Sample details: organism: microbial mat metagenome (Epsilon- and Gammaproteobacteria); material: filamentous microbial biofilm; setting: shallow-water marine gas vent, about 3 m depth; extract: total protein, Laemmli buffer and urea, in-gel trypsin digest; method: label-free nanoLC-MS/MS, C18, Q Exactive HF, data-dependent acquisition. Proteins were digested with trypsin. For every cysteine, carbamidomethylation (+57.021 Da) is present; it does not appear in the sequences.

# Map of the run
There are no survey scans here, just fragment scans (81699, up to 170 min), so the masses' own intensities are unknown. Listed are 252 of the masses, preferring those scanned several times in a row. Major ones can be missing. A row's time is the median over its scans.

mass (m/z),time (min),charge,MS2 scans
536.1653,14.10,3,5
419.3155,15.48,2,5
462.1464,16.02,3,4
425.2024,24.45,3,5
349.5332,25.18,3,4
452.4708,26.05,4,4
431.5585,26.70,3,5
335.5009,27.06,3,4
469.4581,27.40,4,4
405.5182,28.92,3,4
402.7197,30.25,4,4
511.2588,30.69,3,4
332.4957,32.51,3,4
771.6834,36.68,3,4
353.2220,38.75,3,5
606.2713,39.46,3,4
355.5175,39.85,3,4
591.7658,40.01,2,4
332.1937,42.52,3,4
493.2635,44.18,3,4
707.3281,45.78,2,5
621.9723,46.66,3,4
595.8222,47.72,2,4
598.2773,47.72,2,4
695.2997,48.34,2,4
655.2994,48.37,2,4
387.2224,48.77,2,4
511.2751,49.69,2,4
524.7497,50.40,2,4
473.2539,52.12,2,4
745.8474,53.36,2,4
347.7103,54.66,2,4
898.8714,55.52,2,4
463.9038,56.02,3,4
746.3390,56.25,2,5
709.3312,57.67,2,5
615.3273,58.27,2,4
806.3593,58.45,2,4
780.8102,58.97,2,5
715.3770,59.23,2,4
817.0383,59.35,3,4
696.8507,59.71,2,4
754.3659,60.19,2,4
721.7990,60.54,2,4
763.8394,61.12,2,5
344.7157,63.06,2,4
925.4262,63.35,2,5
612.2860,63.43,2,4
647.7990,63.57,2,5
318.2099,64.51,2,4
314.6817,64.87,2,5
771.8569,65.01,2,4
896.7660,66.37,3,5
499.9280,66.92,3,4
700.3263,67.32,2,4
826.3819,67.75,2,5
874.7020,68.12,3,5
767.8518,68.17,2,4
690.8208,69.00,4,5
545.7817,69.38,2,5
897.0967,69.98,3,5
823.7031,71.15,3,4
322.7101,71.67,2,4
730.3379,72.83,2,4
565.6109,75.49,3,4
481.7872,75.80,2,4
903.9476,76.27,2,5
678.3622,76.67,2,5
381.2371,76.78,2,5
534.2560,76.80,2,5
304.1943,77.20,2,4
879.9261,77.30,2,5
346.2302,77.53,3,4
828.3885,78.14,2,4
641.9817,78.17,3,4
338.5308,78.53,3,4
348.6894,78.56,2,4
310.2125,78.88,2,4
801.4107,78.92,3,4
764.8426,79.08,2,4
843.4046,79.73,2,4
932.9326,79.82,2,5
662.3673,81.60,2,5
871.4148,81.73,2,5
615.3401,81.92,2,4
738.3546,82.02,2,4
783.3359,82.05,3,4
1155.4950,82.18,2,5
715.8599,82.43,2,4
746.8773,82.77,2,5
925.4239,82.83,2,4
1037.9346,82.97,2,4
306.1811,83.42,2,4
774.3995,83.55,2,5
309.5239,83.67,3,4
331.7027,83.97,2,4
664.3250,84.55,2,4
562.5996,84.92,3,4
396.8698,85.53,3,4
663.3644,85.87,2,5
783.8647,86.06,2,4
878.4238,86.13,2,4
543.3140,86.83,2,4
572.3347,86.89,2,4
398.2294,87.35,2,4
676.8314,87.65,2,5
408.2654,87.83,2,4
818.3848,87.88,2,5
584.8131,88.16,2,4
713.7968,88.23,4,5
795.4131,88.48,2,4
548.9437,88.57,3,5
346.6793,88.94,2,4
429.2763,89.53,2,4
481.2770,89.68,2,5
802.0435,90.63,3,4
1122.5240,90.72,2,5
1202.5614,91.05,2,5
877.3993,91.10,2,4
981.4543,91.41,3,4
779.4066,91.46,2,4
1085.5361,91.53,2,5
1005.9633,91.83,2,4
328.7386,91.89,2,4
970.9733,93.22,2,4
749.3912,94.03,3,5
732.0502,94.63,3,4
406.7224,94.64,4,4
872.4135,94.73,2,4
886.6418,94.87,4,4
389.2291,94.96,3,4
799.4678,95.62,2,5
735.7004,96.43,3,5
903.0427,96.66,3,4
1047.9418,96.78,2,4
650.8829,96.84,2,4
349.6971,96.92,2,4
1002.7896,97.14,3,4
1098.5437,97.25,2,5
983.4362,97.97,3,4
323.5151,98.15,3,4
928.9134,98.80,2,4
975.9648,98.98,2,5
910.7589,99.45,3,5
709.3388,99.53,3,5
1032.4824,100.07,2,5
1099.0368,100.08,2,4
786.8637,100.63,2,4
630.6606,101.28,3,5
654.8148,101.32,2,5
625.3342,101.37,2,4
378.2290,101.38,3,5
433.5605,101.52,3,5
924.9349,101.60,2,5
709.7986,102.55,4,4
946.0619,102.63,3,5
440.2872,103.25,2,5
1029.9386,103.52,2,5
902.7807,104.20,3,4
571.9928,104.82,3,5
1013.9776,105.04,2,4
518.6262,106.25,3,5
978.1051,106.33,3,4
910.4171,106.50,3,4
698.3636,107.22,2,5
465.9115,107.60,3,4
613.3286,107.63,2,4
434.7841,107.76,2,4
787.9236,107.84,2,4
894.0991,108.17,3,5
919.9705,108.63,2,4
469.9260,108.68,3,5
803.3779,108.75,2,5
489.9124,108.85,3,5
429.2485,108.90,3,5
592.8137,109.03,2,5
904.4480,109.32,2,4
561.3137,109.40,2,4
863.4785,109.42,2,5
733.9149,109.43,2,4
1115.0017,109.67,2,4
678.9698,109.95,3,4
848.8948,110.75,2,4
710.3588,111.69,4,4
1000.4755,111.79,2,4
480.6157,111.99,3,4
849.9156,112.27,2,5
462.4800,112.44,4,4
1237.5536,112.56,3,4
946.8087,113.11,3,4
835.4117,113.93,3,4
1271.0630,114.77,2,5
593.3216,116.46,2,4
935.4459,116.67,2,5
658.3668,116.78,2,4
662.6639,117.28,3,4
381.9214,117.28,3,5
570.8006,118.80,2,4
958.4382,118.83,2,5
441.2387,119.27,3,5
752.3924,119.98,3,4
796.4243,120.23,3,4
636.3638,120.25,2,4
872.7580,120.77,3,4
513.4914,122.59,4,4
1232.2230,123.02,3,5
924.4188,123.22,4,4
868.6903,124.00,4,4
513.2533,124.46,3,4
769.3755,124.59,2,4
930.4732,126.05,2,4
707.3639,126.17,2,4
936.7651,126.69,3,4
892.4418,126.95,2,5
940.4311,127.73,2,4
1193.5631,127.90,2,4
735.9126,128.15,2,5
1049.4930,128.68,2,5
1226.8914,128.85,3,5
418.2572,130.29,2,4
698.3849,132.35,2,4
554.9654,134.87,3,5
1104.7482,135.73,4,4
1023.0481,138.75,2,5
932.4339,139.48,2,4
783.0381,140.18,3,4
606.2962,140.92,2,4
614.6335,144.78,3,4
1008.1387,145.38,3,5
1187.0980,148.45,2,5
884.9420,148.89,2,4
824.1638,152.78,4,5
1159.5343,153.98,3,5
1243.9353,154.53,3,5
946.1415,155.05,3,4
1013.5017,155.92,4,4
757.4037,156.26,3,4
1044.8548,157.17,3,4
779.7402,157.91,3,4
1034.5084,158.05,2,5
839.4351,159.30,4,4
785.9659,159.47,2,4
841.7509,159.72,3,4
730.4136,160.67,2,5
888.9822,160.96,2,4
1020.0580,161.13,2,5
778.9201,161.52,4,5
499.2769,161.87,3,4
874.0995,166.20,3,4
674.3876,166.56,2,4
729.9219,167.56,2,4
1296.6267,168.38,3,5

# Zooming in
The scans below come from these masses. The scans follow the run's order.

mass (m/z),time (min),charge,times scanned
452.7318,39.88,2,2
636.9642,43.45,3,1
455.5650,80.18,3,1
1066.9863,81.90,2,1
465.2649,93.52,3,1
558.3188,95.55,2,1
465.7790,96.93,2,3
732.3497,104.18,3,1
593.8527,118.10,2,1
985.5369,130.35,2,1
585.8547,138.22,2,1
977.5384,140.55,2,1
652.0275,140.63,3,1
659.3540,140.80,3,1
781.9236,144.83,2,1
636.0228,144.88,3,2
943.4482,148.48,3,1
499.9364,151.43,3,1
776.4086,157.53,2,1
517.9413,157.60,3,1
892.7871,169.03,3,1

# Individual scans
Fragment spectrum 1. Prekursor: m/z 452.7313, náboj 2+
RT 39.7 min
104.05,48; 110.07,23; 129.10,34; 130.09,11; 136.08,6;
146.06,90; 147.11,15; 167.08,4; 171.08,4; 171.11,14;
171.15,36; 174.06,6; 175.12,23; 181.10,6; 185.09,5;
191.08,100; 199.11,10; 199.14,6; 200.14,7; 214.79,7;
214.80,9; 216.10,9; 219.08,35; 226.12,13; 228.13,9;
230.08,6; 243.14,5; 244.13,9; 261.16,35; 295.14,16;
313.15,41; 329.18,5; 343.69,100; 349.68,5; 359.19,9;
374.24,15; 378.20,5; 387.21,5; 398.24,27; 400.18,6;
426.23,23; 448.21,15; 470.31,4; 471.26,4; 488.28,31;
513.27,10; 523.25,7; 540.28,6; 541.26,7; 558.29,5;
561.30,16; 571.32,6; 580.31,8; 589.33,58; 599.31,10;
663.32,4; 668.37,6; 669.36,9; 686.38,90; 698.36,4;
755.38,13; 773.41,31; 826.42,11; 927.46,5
Peaks accounted for: 191.08 a2; 343.69 y6++; 686.38 y6; 589.33 y5; 104.05 imm M; 313.15 int(PTN); 261.16 y2; 219.08 b2; 129.10 y1-H2O; 773.41 y7; 488.28 y4; 426.23 int(PTNI); 295.14 int(PTN-H2O); 147.11 y1; 374.24 y3; 171.11 int(PT-CO); 130.09 y1-NH3; 199.11 int(PT); 216.10 int(TN); 669.36 y6-NH3; 244.13 y2-NH3; 228.13 int(NI); 200.14 int(NI-CO); 540.28 int(PTNIN); 400.18 int(SPTN); 181.10 int(PT-H2O); 571.32 y5-H2O; 668.37 y6-H2O; 387.21 y7++; 329.18 int(TNI); 243.14 y2-H2O; 185.09 int(SP); 167.08 int(SP-H2O); 471.26 y4-NH3
Call: MSPTNINK
Certainty: 99%

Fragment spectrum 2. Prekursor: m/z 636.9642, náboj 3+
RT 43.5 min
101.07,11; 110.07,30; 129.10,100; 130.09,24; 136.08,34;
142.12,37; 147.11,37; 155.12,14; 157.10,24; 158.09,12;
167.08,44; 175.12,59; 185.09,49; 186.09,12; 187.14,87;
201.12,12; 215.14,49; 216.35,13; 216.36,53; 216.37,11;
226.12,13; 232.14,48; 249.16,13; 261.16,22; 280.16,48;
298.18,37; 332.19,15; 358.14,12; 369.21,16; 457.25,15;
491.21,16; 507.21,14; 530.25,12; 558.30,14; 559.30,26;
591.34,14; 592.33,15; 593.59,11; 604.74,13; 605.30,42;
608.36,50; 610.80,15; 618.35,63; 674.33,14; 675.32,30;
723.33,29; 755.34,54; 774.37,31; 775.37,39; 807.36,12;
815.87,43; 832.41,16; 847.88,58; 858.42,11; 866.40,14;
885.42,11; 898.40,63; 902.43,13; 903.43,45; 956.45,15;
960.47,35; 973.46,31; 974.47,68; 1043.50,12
Peaks accounted for: none made
Call: unidentified

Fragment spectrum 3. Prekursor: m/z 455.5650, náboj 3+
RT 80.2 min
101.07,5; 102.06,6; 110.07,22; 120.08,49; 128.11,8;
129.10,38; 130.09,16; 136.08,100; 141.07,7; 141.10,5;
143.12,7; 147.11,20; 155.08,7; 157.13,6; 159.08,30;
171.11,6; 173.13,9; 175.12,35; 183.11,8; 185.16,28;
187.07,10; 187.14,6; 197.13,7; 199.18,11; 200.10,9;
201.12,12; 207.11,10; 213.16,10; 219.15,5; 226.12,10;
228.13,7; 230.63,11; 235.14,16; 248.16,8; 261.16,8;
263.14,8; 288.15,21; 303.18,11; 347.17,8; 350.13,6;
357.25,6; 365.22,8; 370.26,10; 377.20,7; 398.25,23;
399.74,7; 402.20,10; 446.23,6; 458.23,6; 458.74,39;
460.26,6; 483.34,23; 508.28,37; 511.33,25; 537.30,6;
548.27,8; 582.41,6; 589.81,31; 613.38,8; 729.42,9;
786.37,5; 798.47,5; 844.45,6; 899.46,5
Peaks accounted for: 136.08 imm Y; 458.74 y7++; 508.28 y8++; 175.12 y1; 589.81 y9++; 159.08 a2; 288.15 y4++; 230.63 y3++; 402.20 y6++; 187.07 b2; 350.13 b3; 102.06 imm E; 460.26 y3; 786.37 y6-NH3; 899.46 y7-NH3
Call: DAYVLLDDRER
Certainty: 99%

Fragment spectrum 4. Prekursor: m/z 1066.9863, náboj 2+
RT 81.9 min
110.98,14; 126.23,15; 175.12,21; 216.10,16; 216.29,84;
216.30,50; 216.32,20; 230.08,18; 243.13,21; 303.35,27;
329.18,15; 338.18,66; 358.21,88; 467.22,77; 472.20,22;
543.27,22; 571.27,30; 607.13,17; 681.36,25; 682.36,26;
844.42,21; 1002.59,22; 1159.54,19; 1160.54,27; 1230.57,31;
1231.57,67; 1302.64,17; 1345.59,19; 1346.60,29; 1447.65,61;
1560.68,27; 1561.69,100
Peaks accounted for: none made
Call: unassigned

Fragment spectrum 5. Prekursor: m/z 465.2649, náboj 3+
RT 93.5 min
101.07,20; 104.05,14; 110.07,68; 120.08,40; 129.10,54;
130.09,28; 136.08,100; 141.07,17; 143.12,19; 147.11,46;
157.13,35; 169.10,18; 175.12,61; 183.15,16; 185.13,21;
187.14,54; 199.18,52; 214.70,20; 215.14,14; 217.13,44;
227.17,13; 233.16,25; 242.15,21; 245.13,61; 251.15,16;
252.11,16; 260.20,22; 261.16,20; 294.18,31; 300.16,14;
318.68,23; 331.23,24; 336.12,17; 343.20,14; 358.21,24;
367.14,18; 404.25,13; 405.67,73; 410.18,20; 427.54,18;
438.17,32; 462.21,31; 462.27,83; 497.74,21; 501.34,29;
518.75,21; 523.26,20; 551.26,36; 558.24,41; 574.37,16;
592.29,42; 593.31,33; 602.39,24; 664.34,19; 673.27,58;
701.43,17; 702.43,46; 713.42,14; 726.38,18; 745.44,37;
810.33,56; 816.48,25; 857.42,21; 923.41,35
Peaks accounted for: 110.07 imm H; 129.10 y1-H2O; 147.11 y1; 551.26 b5; 438.17 b4; 501.34 y5; 130.09 y1-NH3; 602.39 y6; 331.23 y3; 260.20 y2; 101.07 imm Q; 410.18 a4; 523.26 a5; 664.34 b6; 713.42 y7-NH3
Call: ADNHILQTGLALK
Certainty: 99%

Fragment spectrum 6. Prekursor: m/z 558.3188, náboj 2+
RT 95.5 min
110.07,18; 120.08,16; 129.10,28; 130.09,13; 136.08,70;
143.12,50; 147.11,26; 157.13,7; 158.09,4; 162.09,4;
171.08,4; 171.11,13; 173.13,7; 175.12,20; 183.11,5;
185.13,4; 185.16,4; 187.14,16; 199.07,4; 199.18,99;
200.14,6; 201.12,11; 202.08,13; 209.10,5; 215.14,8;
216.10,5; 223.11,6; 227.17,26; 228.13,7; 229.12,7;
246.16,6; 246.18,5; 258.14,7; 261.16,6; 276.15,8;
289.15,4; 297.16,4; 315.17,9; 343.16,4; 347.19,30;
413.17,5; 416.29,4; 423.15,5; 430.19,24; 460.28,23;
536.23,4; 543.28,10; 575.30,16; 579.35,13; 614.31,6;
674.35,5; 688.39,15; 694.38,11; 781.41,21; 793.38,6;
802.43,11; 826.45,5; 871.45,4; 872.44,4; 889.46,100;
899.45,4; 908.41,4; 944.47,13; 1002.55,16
Peaks accounted for: 889.46 y8; 199.18 a2; 347.19 y3; 129.10 y1-H2O; 147.11 y1; 227.17 b2; 430.19 int(SNLD); 460.28 y4; 575.30 y5; 1002.55 y9; 688.39 y6; 202.08 int(SN); 130.09 y1-NH3; 802.43 y7; 201.12 int(LS); 315.17 int(LSN); 276.15 y2; 258.14 y2-H2O; 173.13 int(LS-CO); 229.12 int(LD); 228.13 int(NL); 157.13 int(IA-CO); 200.14 int(NL-CO); 183.11 int(LS-H2O); 343.16 int(NLD); 185.13 int(IA); 872.44 y8-NH3; 871.45 y8-H2O; 297.16 int(LSN-H2O)
Call: LLSNLDIAEK
Certainty: 99%

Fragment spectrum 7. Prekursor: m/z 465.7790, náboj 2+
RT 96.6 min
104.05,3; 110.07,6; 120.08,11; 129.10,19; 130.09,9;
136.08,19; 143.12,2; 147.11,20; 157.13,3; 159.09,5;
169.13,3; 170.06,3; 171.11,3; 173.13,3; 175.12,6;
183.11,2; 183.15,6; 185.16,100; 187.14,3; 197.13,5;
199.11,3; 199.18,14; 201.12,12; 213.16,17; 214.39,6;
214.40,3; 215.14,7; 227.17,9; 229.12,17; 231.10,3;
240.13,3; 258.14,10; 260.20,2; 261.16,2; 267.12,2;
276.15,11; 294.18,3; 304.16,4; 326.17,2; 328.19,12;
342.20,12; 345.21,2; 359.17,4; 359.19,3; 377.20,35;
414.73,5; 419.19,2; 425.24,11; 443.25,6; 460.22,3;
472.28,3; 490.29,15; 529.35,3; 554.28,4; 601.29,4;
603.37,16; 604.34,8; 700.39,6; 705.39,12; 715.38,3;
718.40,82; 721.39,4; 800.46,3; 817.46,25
Peaks accounted for: 185.16 a2; 718.40 y6; 377.20 y3; 817.46 y7; 147.11 y1; 129.10 y1-H2O; 213.16 b2; 229.12 int(DI); 603.37 y5; 490.29 y4; 199.18 int(II-CO); 328.19 b3; 201.12 int(DI-CO); 342.20 int(DII); 276.15 y2; 258.14 y2-H2O; 130.09 y1-NH3; 227.17 int(II); 215.14 int(IT); 443.25 int(DIIT); 700.39 y6-H2O; 197.13 int(IT-H2O); 472.28 y4-H2O; 187.14 int(IT-CO); 359.19 y3-H2O; 231.10 int(TE)
Call: IVDIITEK
Certainty: 99%

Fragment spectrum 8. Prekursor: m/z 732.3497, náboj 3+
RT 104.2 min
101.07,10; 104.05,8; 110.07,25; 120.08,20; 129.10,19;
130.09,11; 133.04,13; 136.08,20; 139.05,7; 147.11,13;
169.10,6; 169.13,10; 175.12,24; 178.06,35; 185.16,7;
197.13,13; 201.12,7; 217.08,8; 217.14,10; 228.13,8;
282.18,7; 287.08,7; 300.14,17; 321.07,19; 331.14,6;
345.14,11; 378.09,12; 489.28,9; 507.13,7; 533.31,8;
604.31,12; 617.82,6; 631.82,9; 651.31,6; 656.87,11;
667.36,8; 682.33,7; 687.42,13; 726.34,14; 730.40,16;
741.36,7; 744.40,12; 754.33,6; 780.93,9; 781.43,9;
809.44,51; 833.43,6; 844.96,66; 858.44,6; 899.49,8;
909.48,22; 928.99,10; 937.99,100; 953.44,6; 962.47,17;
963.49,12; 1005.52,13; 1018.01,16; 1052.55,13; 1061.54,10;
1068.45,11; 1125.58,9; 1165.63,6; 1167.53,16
Peaks accounted for: 937.99 y18++; 844.96 y16++; 809.44 y15++; 175.12 y1; 909.48 y17++; 120.08 imm F; 321.07 b2; 730.40 y13++; 1018.01 y19++; 726.34 prec-H2O+++; 133.04 a1; 687.42 y6; 378.09 b3; 656.87 y12++; 928.99 y18-H2O++; 101.07 imm Q; 781.43 y14++ isotope; 780.93 y14++; 899.49 y8; 507.13 b4
Call: CCGEAGTFAVSRPDIASQLR
Certainty: 99%

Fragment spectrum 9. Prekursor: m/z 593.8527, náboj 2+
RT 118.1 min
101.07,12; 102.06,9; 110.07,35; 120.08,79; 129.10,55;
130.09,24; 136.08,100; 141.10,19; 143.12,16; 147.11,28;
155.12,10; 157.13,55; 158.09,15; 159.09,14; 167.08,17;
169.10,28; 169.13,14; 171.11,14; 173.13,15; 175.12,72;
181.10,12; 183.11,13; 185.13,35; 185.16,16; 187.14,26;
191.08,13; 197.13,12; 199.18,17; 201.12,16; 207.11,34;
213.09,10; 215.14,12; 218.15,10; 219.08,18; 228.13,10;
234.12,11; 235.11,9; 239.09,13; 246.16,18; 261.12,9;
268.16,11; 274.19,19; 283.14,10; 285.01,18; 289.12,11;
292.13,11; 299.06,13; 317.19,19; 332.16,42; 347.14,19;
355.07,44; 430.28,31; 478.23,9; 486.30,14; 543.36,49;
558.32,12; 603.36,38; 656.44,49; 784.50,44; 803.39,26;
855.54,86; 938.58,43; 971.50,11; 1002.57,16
Peaks accounted for: 855.54 y8; 175.12 y1; 157.13 a2; 656.44 y6; 543.36 y5; 784.50 y7; 938.58 y9-CH4SO; 332.16 b3; 185.13 b2; 430.28 y4; 317.19 y3; 347.14 int(M[+15.9949]AQ); 246.16 y2; 1002.57 y9; 158.09 y1-NH3; 101.07 imm Q; 268.16 b3-CH4SO
Call: AIM[+15.9949]AQILLAAR
Certainty: 99%

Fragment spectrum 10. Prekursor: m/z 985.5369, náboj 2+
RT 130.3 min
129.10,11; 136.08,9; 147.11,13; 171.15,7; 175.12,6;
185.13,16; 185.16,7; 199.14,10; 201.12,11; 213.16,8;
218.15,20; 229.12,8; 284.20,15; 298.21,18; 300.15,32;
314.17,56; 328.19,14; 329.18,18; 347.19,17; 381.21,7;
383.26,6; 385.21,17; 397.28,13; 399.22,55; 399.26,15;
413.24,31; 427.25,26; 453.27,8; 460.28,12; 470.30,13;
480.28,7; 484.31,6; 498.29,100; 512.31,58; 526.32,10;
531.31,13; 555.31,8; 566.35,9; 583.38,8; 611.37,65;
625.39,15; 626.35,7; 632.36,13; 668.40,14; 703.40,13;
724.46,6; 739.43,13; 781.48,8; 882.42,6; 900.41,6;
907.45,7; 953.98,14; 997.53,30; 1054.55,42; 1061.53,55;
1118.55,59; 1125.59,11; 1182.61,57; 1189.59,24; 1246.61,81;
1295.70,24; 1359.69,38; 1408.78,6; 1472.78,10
Peaks accounted for: 498.29 b5; 1246.61 y14; 611.37 b6; 1118.55 y12; 1182.61 y14-CH4SO; 314.17 b3; 399.22 int(VDIA); 1061.53 y11; 1054.55 y12-CH4SO; 1359.69 y15; 300.15 int(DIA); 413.24 int(DIAI); 997.53 y11-CH4SO; 427.25 b4; 1189.59 y13; 1295.70 y15-CH4SO; 218.15 y2; 298.21 int(IAI); 329.18 y3-H2O; 347.19 y3; 385.21 int(AIEA); 185.13 int(IA); 399.26 a4; 284.20 int(IIG); 328.19 int(VDI); 632.36 y6; 470.30 a5; 147.11 y1; 531.31 y5; 703.40 y7; 460.28 y4; 1125.59 y13-CH4SO; 201.12 y2-NH3; 129.10 y1-H2O; 199.14 b2; 1472.78 y16; 583.38 a6; 229.12 int(DI); 781.48 b8; 907.45 y9; 171.15 a2; 480.28 b5-H2O; 724.46 b7; 1408.78 y16-CH4SO
Call: VVDIAIIGAGPGGM[+15.9949]ATAIEAK
Certainty: 99%

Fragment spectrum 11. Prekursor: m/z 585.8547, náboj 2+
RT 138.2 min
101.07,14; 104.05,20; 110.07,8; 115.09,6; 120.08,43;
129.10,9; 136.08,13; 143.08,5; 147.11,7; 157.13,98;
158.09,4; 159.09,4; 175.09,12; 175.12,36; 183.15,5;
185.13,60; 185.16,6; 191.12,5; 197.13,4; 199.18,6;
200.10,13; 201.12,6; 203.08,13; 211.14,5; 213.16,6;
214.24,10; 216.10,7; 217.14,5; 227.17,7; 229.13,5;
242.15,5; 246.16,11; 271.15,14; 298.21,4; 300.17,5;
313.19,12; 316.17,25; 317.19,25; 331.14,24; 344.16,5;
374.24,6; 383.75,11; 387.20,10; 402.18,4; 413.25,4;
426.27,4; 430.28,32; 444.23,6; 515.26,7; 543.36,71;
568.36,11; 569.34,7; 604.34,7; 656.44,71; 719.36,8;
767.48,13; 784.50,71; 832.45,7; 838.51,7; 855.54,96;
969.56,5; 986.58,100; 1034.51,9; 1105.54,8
Compared with scan 9, the neutral mass is about 16.00 Da lighter. Shared peaks include that scan's y1, y2, y3, y4, y5, y6, y7 and y8. Shifted by that mass: scan 9's b3 to 316.17, y9 to 986.58.
Peaks accounted for: 986.58 y9; 157.13 a2; 855.54 y8; 543.36 y5; 656.44 y6; 784.50 y7; 185.13 b2; 175.12 y1; 430.28 y4; 317.19 y3; 316.17 b3; 331.14 int(MAQ); 104.05 imm M; 101.07 imm Q; 200.10 int(AQ); 203.08 int(MA); 767.48 y7-NH3; 313.19 int(AQI); 175.09 int(MA-CO); 246.16 y2; 387.20 b4; 838.51 y8-NH3; 227.17 int(IL); 515.26 b5; 115.09 int(AA-CO); 199.18 int(IL-CO); 444.23 int(IMAQ); 242.15 int(QI); 969.56 y9-NH3; 143.08 int(AA); 300.17 y3-NH3; 229.13 y2-NH3; 158.09 y1-NH3; 413.25 y4-NH3; 298.21 int(LLA); 426.27 int(AQIL)
Call: AIMAQILLAAR
Certainty: 99%

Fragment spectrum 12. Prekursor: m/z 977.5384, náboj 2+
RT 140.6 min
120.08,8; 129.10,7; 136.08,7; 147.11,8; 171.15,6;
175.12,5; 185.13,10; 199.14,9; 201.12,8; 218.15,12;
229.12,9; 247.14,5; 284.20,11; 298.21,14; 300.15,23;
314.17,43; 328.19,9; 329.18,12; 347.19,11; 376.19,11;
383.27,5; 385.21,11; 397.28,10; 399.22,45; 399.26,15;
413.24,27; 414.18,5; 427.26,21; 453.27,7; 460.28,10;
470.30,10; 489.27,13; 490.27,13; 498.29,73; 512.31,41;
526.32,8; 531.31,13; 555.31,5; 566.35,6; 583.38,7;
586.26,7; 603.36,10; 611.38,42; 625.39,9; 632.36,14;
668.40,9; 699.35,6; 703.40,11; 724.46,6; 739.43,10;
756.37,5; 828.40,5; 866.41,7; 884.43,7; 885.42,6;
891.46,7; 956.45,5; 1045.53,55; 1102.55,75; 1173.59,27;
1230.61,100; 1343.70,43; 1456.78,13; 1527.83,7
Against scan 10, this peptide measures about 16.00 Da lighter. Shared peaks include scan 10's b7, y1, y2, y3, y4, y5, y6 and y7. Moved by the same mass: that scan's y9 to 891.46, y11 to 1045.53, y12 to 1102.55, y13 to 1173.59, y14 to 1230.61.
Peaks accounted for: 1230.61 y14; 1102.55 y12; 498.29 b5; 1045.53 y11; 399.22 int(VDIA); 314.17 b3; 1343.70 y15; 611.38 b6; 413.24 int(DIAI); 1173.59 y13; 300.15 int(DIA); 427.26 b4; 399.26 a4; 632.36 y6; 298.21 int(IAI); 531.31 y5; 1456.78 y16; 218.15 y2; 329.18 y3-H2O; 385.21 int(AIEA); 703.40 y7; 284.20 int(IIG); 347.19 y3; 185.13 int(IA); 460.28 y4; 470.30 a5; 199.14 b2; 328.19 int(VDI); 229.12 int(DI); 147.11 y1; 201.12 y2-NH3; 583.38 a6; 129.10 y1-H2O; 1527.83 y17; 891.46 y9; 171.15 a2; 724.46 b7; 414.18 int(PGGMA)
Call: VVDIAIIGAGPGGMATAIEAK
Certainty: 99%

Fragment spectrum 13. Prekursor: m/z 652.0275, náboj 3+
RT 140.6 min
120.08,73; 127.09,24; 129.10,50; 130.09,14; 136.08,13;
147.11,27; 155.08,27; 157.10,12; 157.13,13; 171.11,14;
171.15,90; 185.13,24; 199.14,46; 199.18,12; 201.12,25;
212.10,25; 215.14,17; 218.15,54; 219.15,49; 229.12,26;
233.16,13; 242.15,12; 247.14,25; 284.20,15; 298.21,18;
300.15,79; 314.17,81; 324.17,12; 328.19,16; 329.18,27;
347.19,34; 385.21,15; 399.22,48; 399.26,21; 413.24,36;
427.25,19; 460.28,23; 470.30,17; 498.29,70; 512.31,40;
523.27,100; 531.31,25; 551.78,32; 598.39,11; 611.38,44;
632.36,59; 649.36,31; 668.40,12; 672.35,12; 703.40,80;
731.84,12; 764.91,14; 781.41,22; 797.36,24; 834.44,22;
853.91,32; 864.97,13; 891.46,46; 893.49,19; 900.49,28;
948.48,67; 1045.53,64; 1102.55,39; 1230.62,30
Same neutral mass as scan 12, in a different charge state and at about the same time. The peaks in common include that scan's y4, y5, y6, y7, y9, y11, y12 and y14.
Peaks accounted for: 523.27 y11++; 171.15 a2; 314.17 b3; 703.40 y7; 300.15 int(DIA); 498.29 b5; 948.48 y10; 1045.53 y11; 632.36 y6; 218.15 y2; 129.10 y1-H2O; 399.22 int(VDIA); 891.46 y9; 199.14 b2; 611.38 b6; 1102.55 y12; 413.24 int(DIAI); 347.19 y3; 551.78 y12++; 1230.62 y14; 329.18 y3-H2O; 147.11 y1; 155.08 int(GP); 229.12 int(DI); 201.12 y2-NH3; 212.10 int(GPG); 531.31 y5; 127.09 int(GP-CO); 185.13 int(IA); 460.28 y4; 834.44 y8; 399.26 a4; 427.25 b4; 298.21 int(IAI); 470.30 a5; 328.19 int(VDI); 284.20 int(IIG); 385.21 int(AIEA); 171.11 int(IG); 130.09 y1-NH3; 157.13 int(IA-CO); 672.35 y15++; 242.15 int(IGA)
Call: VVDIAIIGAGPGGMATAIEAK
Certainty: 99%

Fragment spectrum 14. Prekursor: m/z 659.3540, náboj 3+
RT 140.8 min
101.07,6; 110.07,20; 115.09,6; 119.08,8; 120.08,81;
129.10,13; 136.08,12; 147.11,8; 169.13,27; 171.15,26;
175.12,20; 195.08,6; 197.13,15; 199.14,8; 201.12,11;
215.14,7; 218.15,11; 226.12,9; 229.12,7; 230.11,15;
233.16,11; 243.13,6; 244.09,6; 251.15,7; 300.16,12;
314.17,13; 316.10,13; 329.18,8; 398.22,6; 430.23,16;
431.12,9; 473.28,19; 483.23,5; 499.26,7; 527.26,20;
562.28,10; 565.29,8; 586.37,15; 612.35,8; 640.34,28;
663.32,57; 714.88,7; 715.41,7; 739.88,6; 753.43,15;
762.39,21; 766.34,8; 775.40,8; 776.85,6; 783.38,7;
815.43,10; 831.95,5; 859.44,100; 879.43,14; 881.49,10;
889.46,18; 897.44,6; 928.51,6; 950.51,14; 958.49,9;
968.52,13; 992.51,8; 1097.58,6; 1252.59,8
Peaks accounted for: 171.15 a2; 889.46 y19++; 129.10 y1-H2O; 314.17 b3; 201.12 y2-NH3; 218.15 y2; 199.14 b2; 147.11 y1; 775.40 y17++; 1252.59 y14; 739.88 y16++; 831.95 y18++
Call: VVDIAIIGAGPGGMATAIEAK plus a sodium ion in place of a proton (+21.982 Da), site not determined
Certainty: 40%
Alternative assignments: another sequence or form, 60%

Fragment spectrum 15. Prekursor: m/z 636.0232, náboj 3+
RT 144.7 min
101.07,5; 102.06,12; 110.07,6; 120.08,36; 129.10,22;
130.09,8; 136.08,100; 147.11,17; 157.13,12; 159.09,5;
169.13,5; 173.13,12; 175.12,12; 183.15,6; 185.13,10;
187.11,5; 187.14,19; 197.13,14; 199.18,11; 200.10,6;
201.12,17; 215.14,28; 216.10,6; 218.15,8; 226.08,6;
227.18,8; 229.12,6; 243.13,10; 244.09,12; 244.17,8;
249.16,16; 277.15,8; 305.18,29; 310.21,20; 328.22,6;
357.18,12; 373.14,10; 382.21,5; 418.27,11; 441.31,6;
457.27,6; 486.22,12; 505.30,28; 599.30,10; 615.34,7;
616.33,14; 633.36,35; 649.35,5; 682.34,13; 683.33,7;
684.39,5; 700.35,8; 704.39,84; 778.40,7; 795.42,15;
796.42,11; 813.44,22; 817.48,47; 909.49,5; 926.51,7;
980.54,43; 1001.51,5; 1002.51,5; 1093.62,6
Peaks accounted for: 136.08 imm Y; 704.39 y7; 817.48 y8; 980.54 y9; 633.36 y6; 305.18 y3; 505.30 y5; 215.14 b2; 129.10 y1-H2O; 813.44 b7; 310.21 b3-H2O; 187.14 a2; 147.11 y1; 201.12 y2-NH3; 249.16 int(LY-CO); 795.42 b7-H2O; 197.13 b2-H2O; 616.33 y6-NH3; 102.06 imm E; 157.13 int(LA-CO); 357.18 int(IEN); 244.09 int(EN); 486.22 int(IENE); 796.42 b7-NH3; 199.18 int(II-CO); 418.27 y4; 243.13 int(IE); 185.13 int(LA); 373.14 int(ENE); 218.15 y2; 130.09 y1-NH3; 277.15 int(LY); 227.18 int(II); 615.34 y6-H2O; 200.10 int(AQ); 216.10 int(QS); 457.27 int(TIIE); 441.31 b4; 1093.62 y10; 328.22 b3; 226.08 int(EN-H2O); 909.49 b8-NH3; 684.39 b6; 101.07 imm Q
Call: ITIIENELYLAQSISAK
Certainty: 55%
Alternative assignments: ITIIENELYLAQSIASK, 40%
More than one sequence is compatible with the scan.

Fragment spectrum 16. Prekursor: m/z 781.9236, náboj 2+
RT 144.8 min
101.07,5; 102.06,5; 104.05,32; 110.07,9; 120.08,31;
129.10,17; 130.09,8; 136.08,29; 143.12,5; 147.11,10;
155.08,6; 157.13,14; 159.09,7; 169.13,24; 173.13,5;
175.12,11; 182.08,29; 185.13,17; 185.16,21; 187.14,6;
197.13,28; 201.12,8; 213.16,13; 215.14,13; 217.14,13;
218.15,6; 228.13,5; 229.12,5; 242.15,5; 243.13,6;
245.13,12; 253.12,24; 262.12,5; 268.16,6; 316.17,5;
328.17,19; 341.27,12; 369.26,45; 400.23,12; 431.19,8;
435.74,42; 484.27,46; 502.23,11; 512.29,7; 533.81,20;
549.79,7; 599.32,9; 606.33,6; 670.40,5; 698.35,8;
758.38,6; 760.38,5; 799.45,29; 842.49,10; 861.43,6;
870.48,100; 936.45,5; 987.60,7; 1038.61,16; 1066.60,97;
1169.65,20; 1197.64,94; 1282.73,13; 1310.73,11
Peaks accounted for: 870.48 b8; 1066.60 b10; 1197.64 b11; 484.27 b9++; 369.26 b3; 435.74 b8++; 104.05 imm M; 120.08 imm F; 136.08 imm Y; 182.08 y1; 799.45 b7; 197.13 int(VP); 253.12 y2; 169.13 int(VP-CO); 185.16 int(LV-CO); 533.81 b10++; 1169.65 a11; 328.17 int(PVM); 185.13 int(LA); 1038.61 a10; 157.13 int(LA-CO); 217.14 int(ML-CO); 1282.73 a12; 213.16 int(LV); 341.27 a3; 245.13 int(ML); 400.23 b7++; 1310.73 b12; 502.23 int(PGFEA); 842.49 a8; 599.32 b11++; 431.19 int(PGFE); 512.29 int(PVMLA); 268.16 int(APV); 155.08 int(PG); 670.40 b6; 316.17 int(MLA); 102.06 imm E
Call: RLVPGFEAPVMLAY
Certainty: 99%

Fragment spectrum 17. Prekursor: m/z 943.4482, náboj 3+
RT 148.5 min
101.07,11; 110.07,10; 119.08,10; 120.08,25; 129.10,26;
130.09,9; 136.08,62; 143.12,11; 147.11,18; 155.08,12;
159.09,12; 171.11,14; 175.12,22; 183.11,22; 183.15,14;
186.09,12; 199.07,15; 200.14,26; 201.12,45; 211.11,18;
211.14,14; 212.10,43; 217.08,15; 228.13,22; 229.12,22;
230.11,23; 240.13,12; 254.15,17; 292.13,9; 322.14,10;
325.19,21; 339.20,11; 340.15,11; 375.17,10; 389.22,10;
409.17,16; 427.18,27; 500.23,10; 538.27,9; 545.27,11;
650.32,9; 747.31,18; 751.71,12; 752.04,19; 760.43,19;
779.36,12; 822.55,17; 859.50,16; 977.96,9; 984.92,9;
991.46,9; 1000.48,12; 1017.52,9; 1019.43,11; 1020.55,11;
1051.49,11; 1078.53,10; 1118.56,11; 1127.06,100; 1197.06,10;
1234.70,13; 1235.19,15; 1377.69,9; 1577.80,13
Peaks accounted for: none made
Call: not identified

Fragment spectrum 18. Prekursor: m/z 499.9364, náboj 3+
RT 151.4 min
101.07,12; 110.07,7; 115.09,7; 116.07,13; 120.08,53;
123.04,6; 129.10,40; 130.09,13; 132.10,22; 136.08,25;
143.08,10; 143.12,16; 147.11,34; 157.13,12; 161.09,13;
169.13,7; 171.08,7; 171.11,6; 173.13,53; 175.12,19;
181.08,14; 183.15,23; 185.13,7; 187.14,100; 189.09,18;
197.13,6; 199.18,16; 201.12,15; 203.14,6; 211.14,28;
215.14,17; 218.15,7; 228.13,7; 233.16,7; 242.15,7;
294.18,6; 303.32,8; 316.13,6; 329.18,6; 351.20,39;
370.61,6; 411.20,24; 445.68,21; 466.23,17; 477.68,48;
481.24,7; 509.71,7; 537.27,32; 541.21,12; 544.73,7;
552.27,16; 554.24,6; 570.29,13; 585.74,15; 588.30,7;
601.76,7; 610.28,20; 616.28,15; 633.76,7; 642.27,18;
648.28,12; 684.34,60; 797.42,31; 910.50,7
Peaks accounted for: none made
Call: unassigned

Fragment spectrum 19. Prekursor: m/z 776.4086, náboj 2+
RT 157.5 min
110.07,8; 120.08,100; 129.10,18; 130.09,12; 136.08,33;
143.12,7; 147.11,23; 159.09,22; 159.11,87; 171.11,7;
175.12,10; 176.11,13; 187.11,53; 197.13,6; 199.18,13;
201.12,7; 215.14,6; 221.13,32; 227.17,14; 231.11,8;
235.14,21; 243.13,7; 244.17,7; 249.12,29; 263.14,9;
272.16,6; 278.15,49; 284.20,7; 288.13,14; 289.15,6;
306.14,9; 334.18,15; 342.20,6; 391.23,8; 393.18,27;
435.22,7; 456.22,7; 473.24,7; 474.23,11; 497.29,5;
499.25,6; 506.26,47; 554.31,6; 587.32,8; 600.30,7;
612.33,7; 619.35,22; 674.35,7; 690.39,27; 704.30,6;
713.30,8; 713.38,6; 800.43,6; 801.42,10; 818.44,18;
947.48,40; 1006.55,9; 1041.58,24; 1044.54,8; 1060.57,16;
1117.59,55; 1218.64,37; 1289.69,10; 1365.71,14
Peaks accounted for: 120.08 imm F; 159.11 a2; 1117.59 y10; 187.11 b2; 278.15 y2; 506.26 y4; 947.48 y8; 1218.64 y11; 221.13 int(FT-CO); 249.12 int(FT); 690.39 y6; 393.18 y3; 147.11 y1; 619.35 y5; 818.44 y7; 129.10 y1-H2O; 1060.57 y9; 334.18 b3; 1365.71 y12; 288.13 int(FTG-H2O); 227.17 int(IL); 199.18 int(IL-CO); 130.09 y1-NH3; 474.23 b5-H2O; 801.42 y7-NH3; 306.14 int(FTG); 231.11 int(FT-H2O); 587.32 b6-H2O; 243.13 int(LE); 674.35 y12-H2O++; 435.22 b4; 171.11 int(GL); 143.12 int(GL-CO); 272.16 int(TGL); 342.20 int(ILD); 800.43 y7-H2O; 215.14 int(LE-CO)
Call: SVFTGLEQAILDMK
Certainty: 90%

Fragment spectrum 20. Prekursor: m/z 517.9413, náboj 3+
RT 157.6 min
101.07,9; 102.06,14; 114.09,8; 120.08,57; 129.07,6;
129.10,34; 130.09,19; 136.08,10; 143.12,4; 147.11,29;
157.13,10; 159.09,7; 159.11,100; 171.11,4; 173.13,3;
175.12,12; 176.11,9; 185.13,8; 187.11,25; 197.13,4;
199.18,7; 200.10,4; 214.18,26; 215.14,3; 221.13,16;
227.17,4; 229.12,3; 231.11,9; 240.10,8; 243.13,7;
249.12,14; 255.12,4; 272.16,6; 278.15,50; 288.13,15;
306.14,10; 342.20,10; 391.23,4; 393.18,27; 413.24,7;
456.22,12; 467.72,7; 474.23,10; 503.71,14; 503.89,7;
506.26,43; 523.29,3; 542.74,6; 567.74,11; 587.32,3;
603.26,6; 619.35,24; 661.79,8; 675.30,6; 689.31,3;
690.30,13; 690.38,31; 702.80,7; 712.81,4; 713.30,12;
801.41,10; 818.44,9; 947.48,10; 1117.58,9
The same neutral mass as scan 19, at another charge and at about the same time. Shared peaks include that scan's y2, y3, y4, y5, y6, y7, y8 and y10.
Peaks accounted for: 159.11 a2; 120.08 imm F; 278.15 y2; 506.26 y4; 129.10 y1-H2O; 690.38 y6; 147.11 y1; 393.18 y3; 187.11 b2; 619.35 y5; 130.09 y1-NH3; 221.13 int(FT-CO); 288.13 int(FTG-H2O); 102.06 imm E; 249.12 int(FT); 474.23 b5-H2O; 801.41 y7-NH3; 157.13 int(AI-CO); 947.48 y8; 342.20 int(ILD); 306.14 int(FTG); 101.07 imm Q; 818.44 y7; 231.11 int(FT-H2O); 1117.58 y10; 185.13 int(AI); 243.13 int(LE); 199.18 int(IL-CO); 413.24 int(AILD); 272.16 int(TGL); 200.10 int(QA); 227.17 int(IL); 143.12 int(GL-CO); 171.11 int(GL); 215.14 int(LE-CO); 587.32 b6-H2O; 229.12 int(LD)
Call: SVFTGLEQAILDMK
Certainty: 90%

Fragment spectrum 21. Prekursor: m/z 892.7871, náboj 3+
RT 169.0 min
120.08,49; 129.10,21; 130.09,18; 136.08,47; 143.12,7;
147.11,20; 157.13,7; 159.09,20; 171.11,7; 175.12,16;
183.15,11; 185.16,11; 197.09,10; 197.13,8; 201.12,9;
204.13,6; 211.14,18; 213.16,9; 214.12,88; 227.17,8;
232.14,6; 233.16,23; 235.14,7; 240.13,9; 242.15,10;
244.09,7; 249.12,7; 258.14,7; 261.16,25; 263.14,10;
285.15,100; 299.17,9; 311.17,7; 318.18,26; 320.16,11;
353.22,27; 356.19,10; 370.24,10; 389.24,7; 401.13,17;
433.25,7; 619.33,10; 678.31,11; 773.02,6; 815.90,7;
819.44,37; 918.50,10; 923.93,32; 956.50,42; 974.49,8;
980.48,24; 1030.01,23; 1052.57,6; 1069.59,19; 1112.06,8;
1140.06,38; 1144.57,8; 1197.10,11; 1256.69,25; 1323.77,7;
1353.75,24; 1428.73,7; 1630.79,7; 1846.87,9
Peaks accounted for: none made
Call: unidentified

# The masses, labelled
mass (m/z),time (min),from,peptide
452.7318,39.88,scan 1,MSPTNINK
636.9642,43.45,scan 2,unlabelled
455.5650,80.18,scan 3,DAYVLLDDRER
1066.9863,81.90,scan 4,unlabelled
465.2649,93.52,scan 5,ADNHILQTGLALK
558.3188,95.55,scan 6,LLSNLDIAEK
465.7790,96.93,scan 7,IVDIITEK
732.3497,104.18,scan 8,CCGEAGTFAVSRPDIASQLR
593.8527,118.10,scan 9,AIM[+15.9949]AQILLAAR
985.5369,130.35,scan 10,VVDIAIIGAGPGGM[+15.9949]ATAIEAK
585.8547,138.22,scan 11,AIMAQILLAAR
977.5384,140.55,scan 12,VVDIAIIGAGPGGMATAIEAK
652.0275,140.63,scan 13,VVDIAIIGAGPGGMATAIEAK
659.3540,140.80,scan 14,VVDIAIIGAGPGGMATAIEAK with a sodium ion in place of a proton (+21.982 Da) (unlocalised) (only a guess)
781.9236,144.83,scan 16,RLVPGFEAPVMLAY
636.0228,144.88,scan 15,ITIIENELYLAQSISAK (uncertain)
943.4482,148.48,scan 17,unlabelled
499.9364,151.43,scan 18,unlabelled
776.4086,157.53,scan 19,SVFTGLEQAILDMK
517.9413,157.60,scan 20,SVFTGLEQAILDMK
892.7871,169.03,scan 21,unlabelled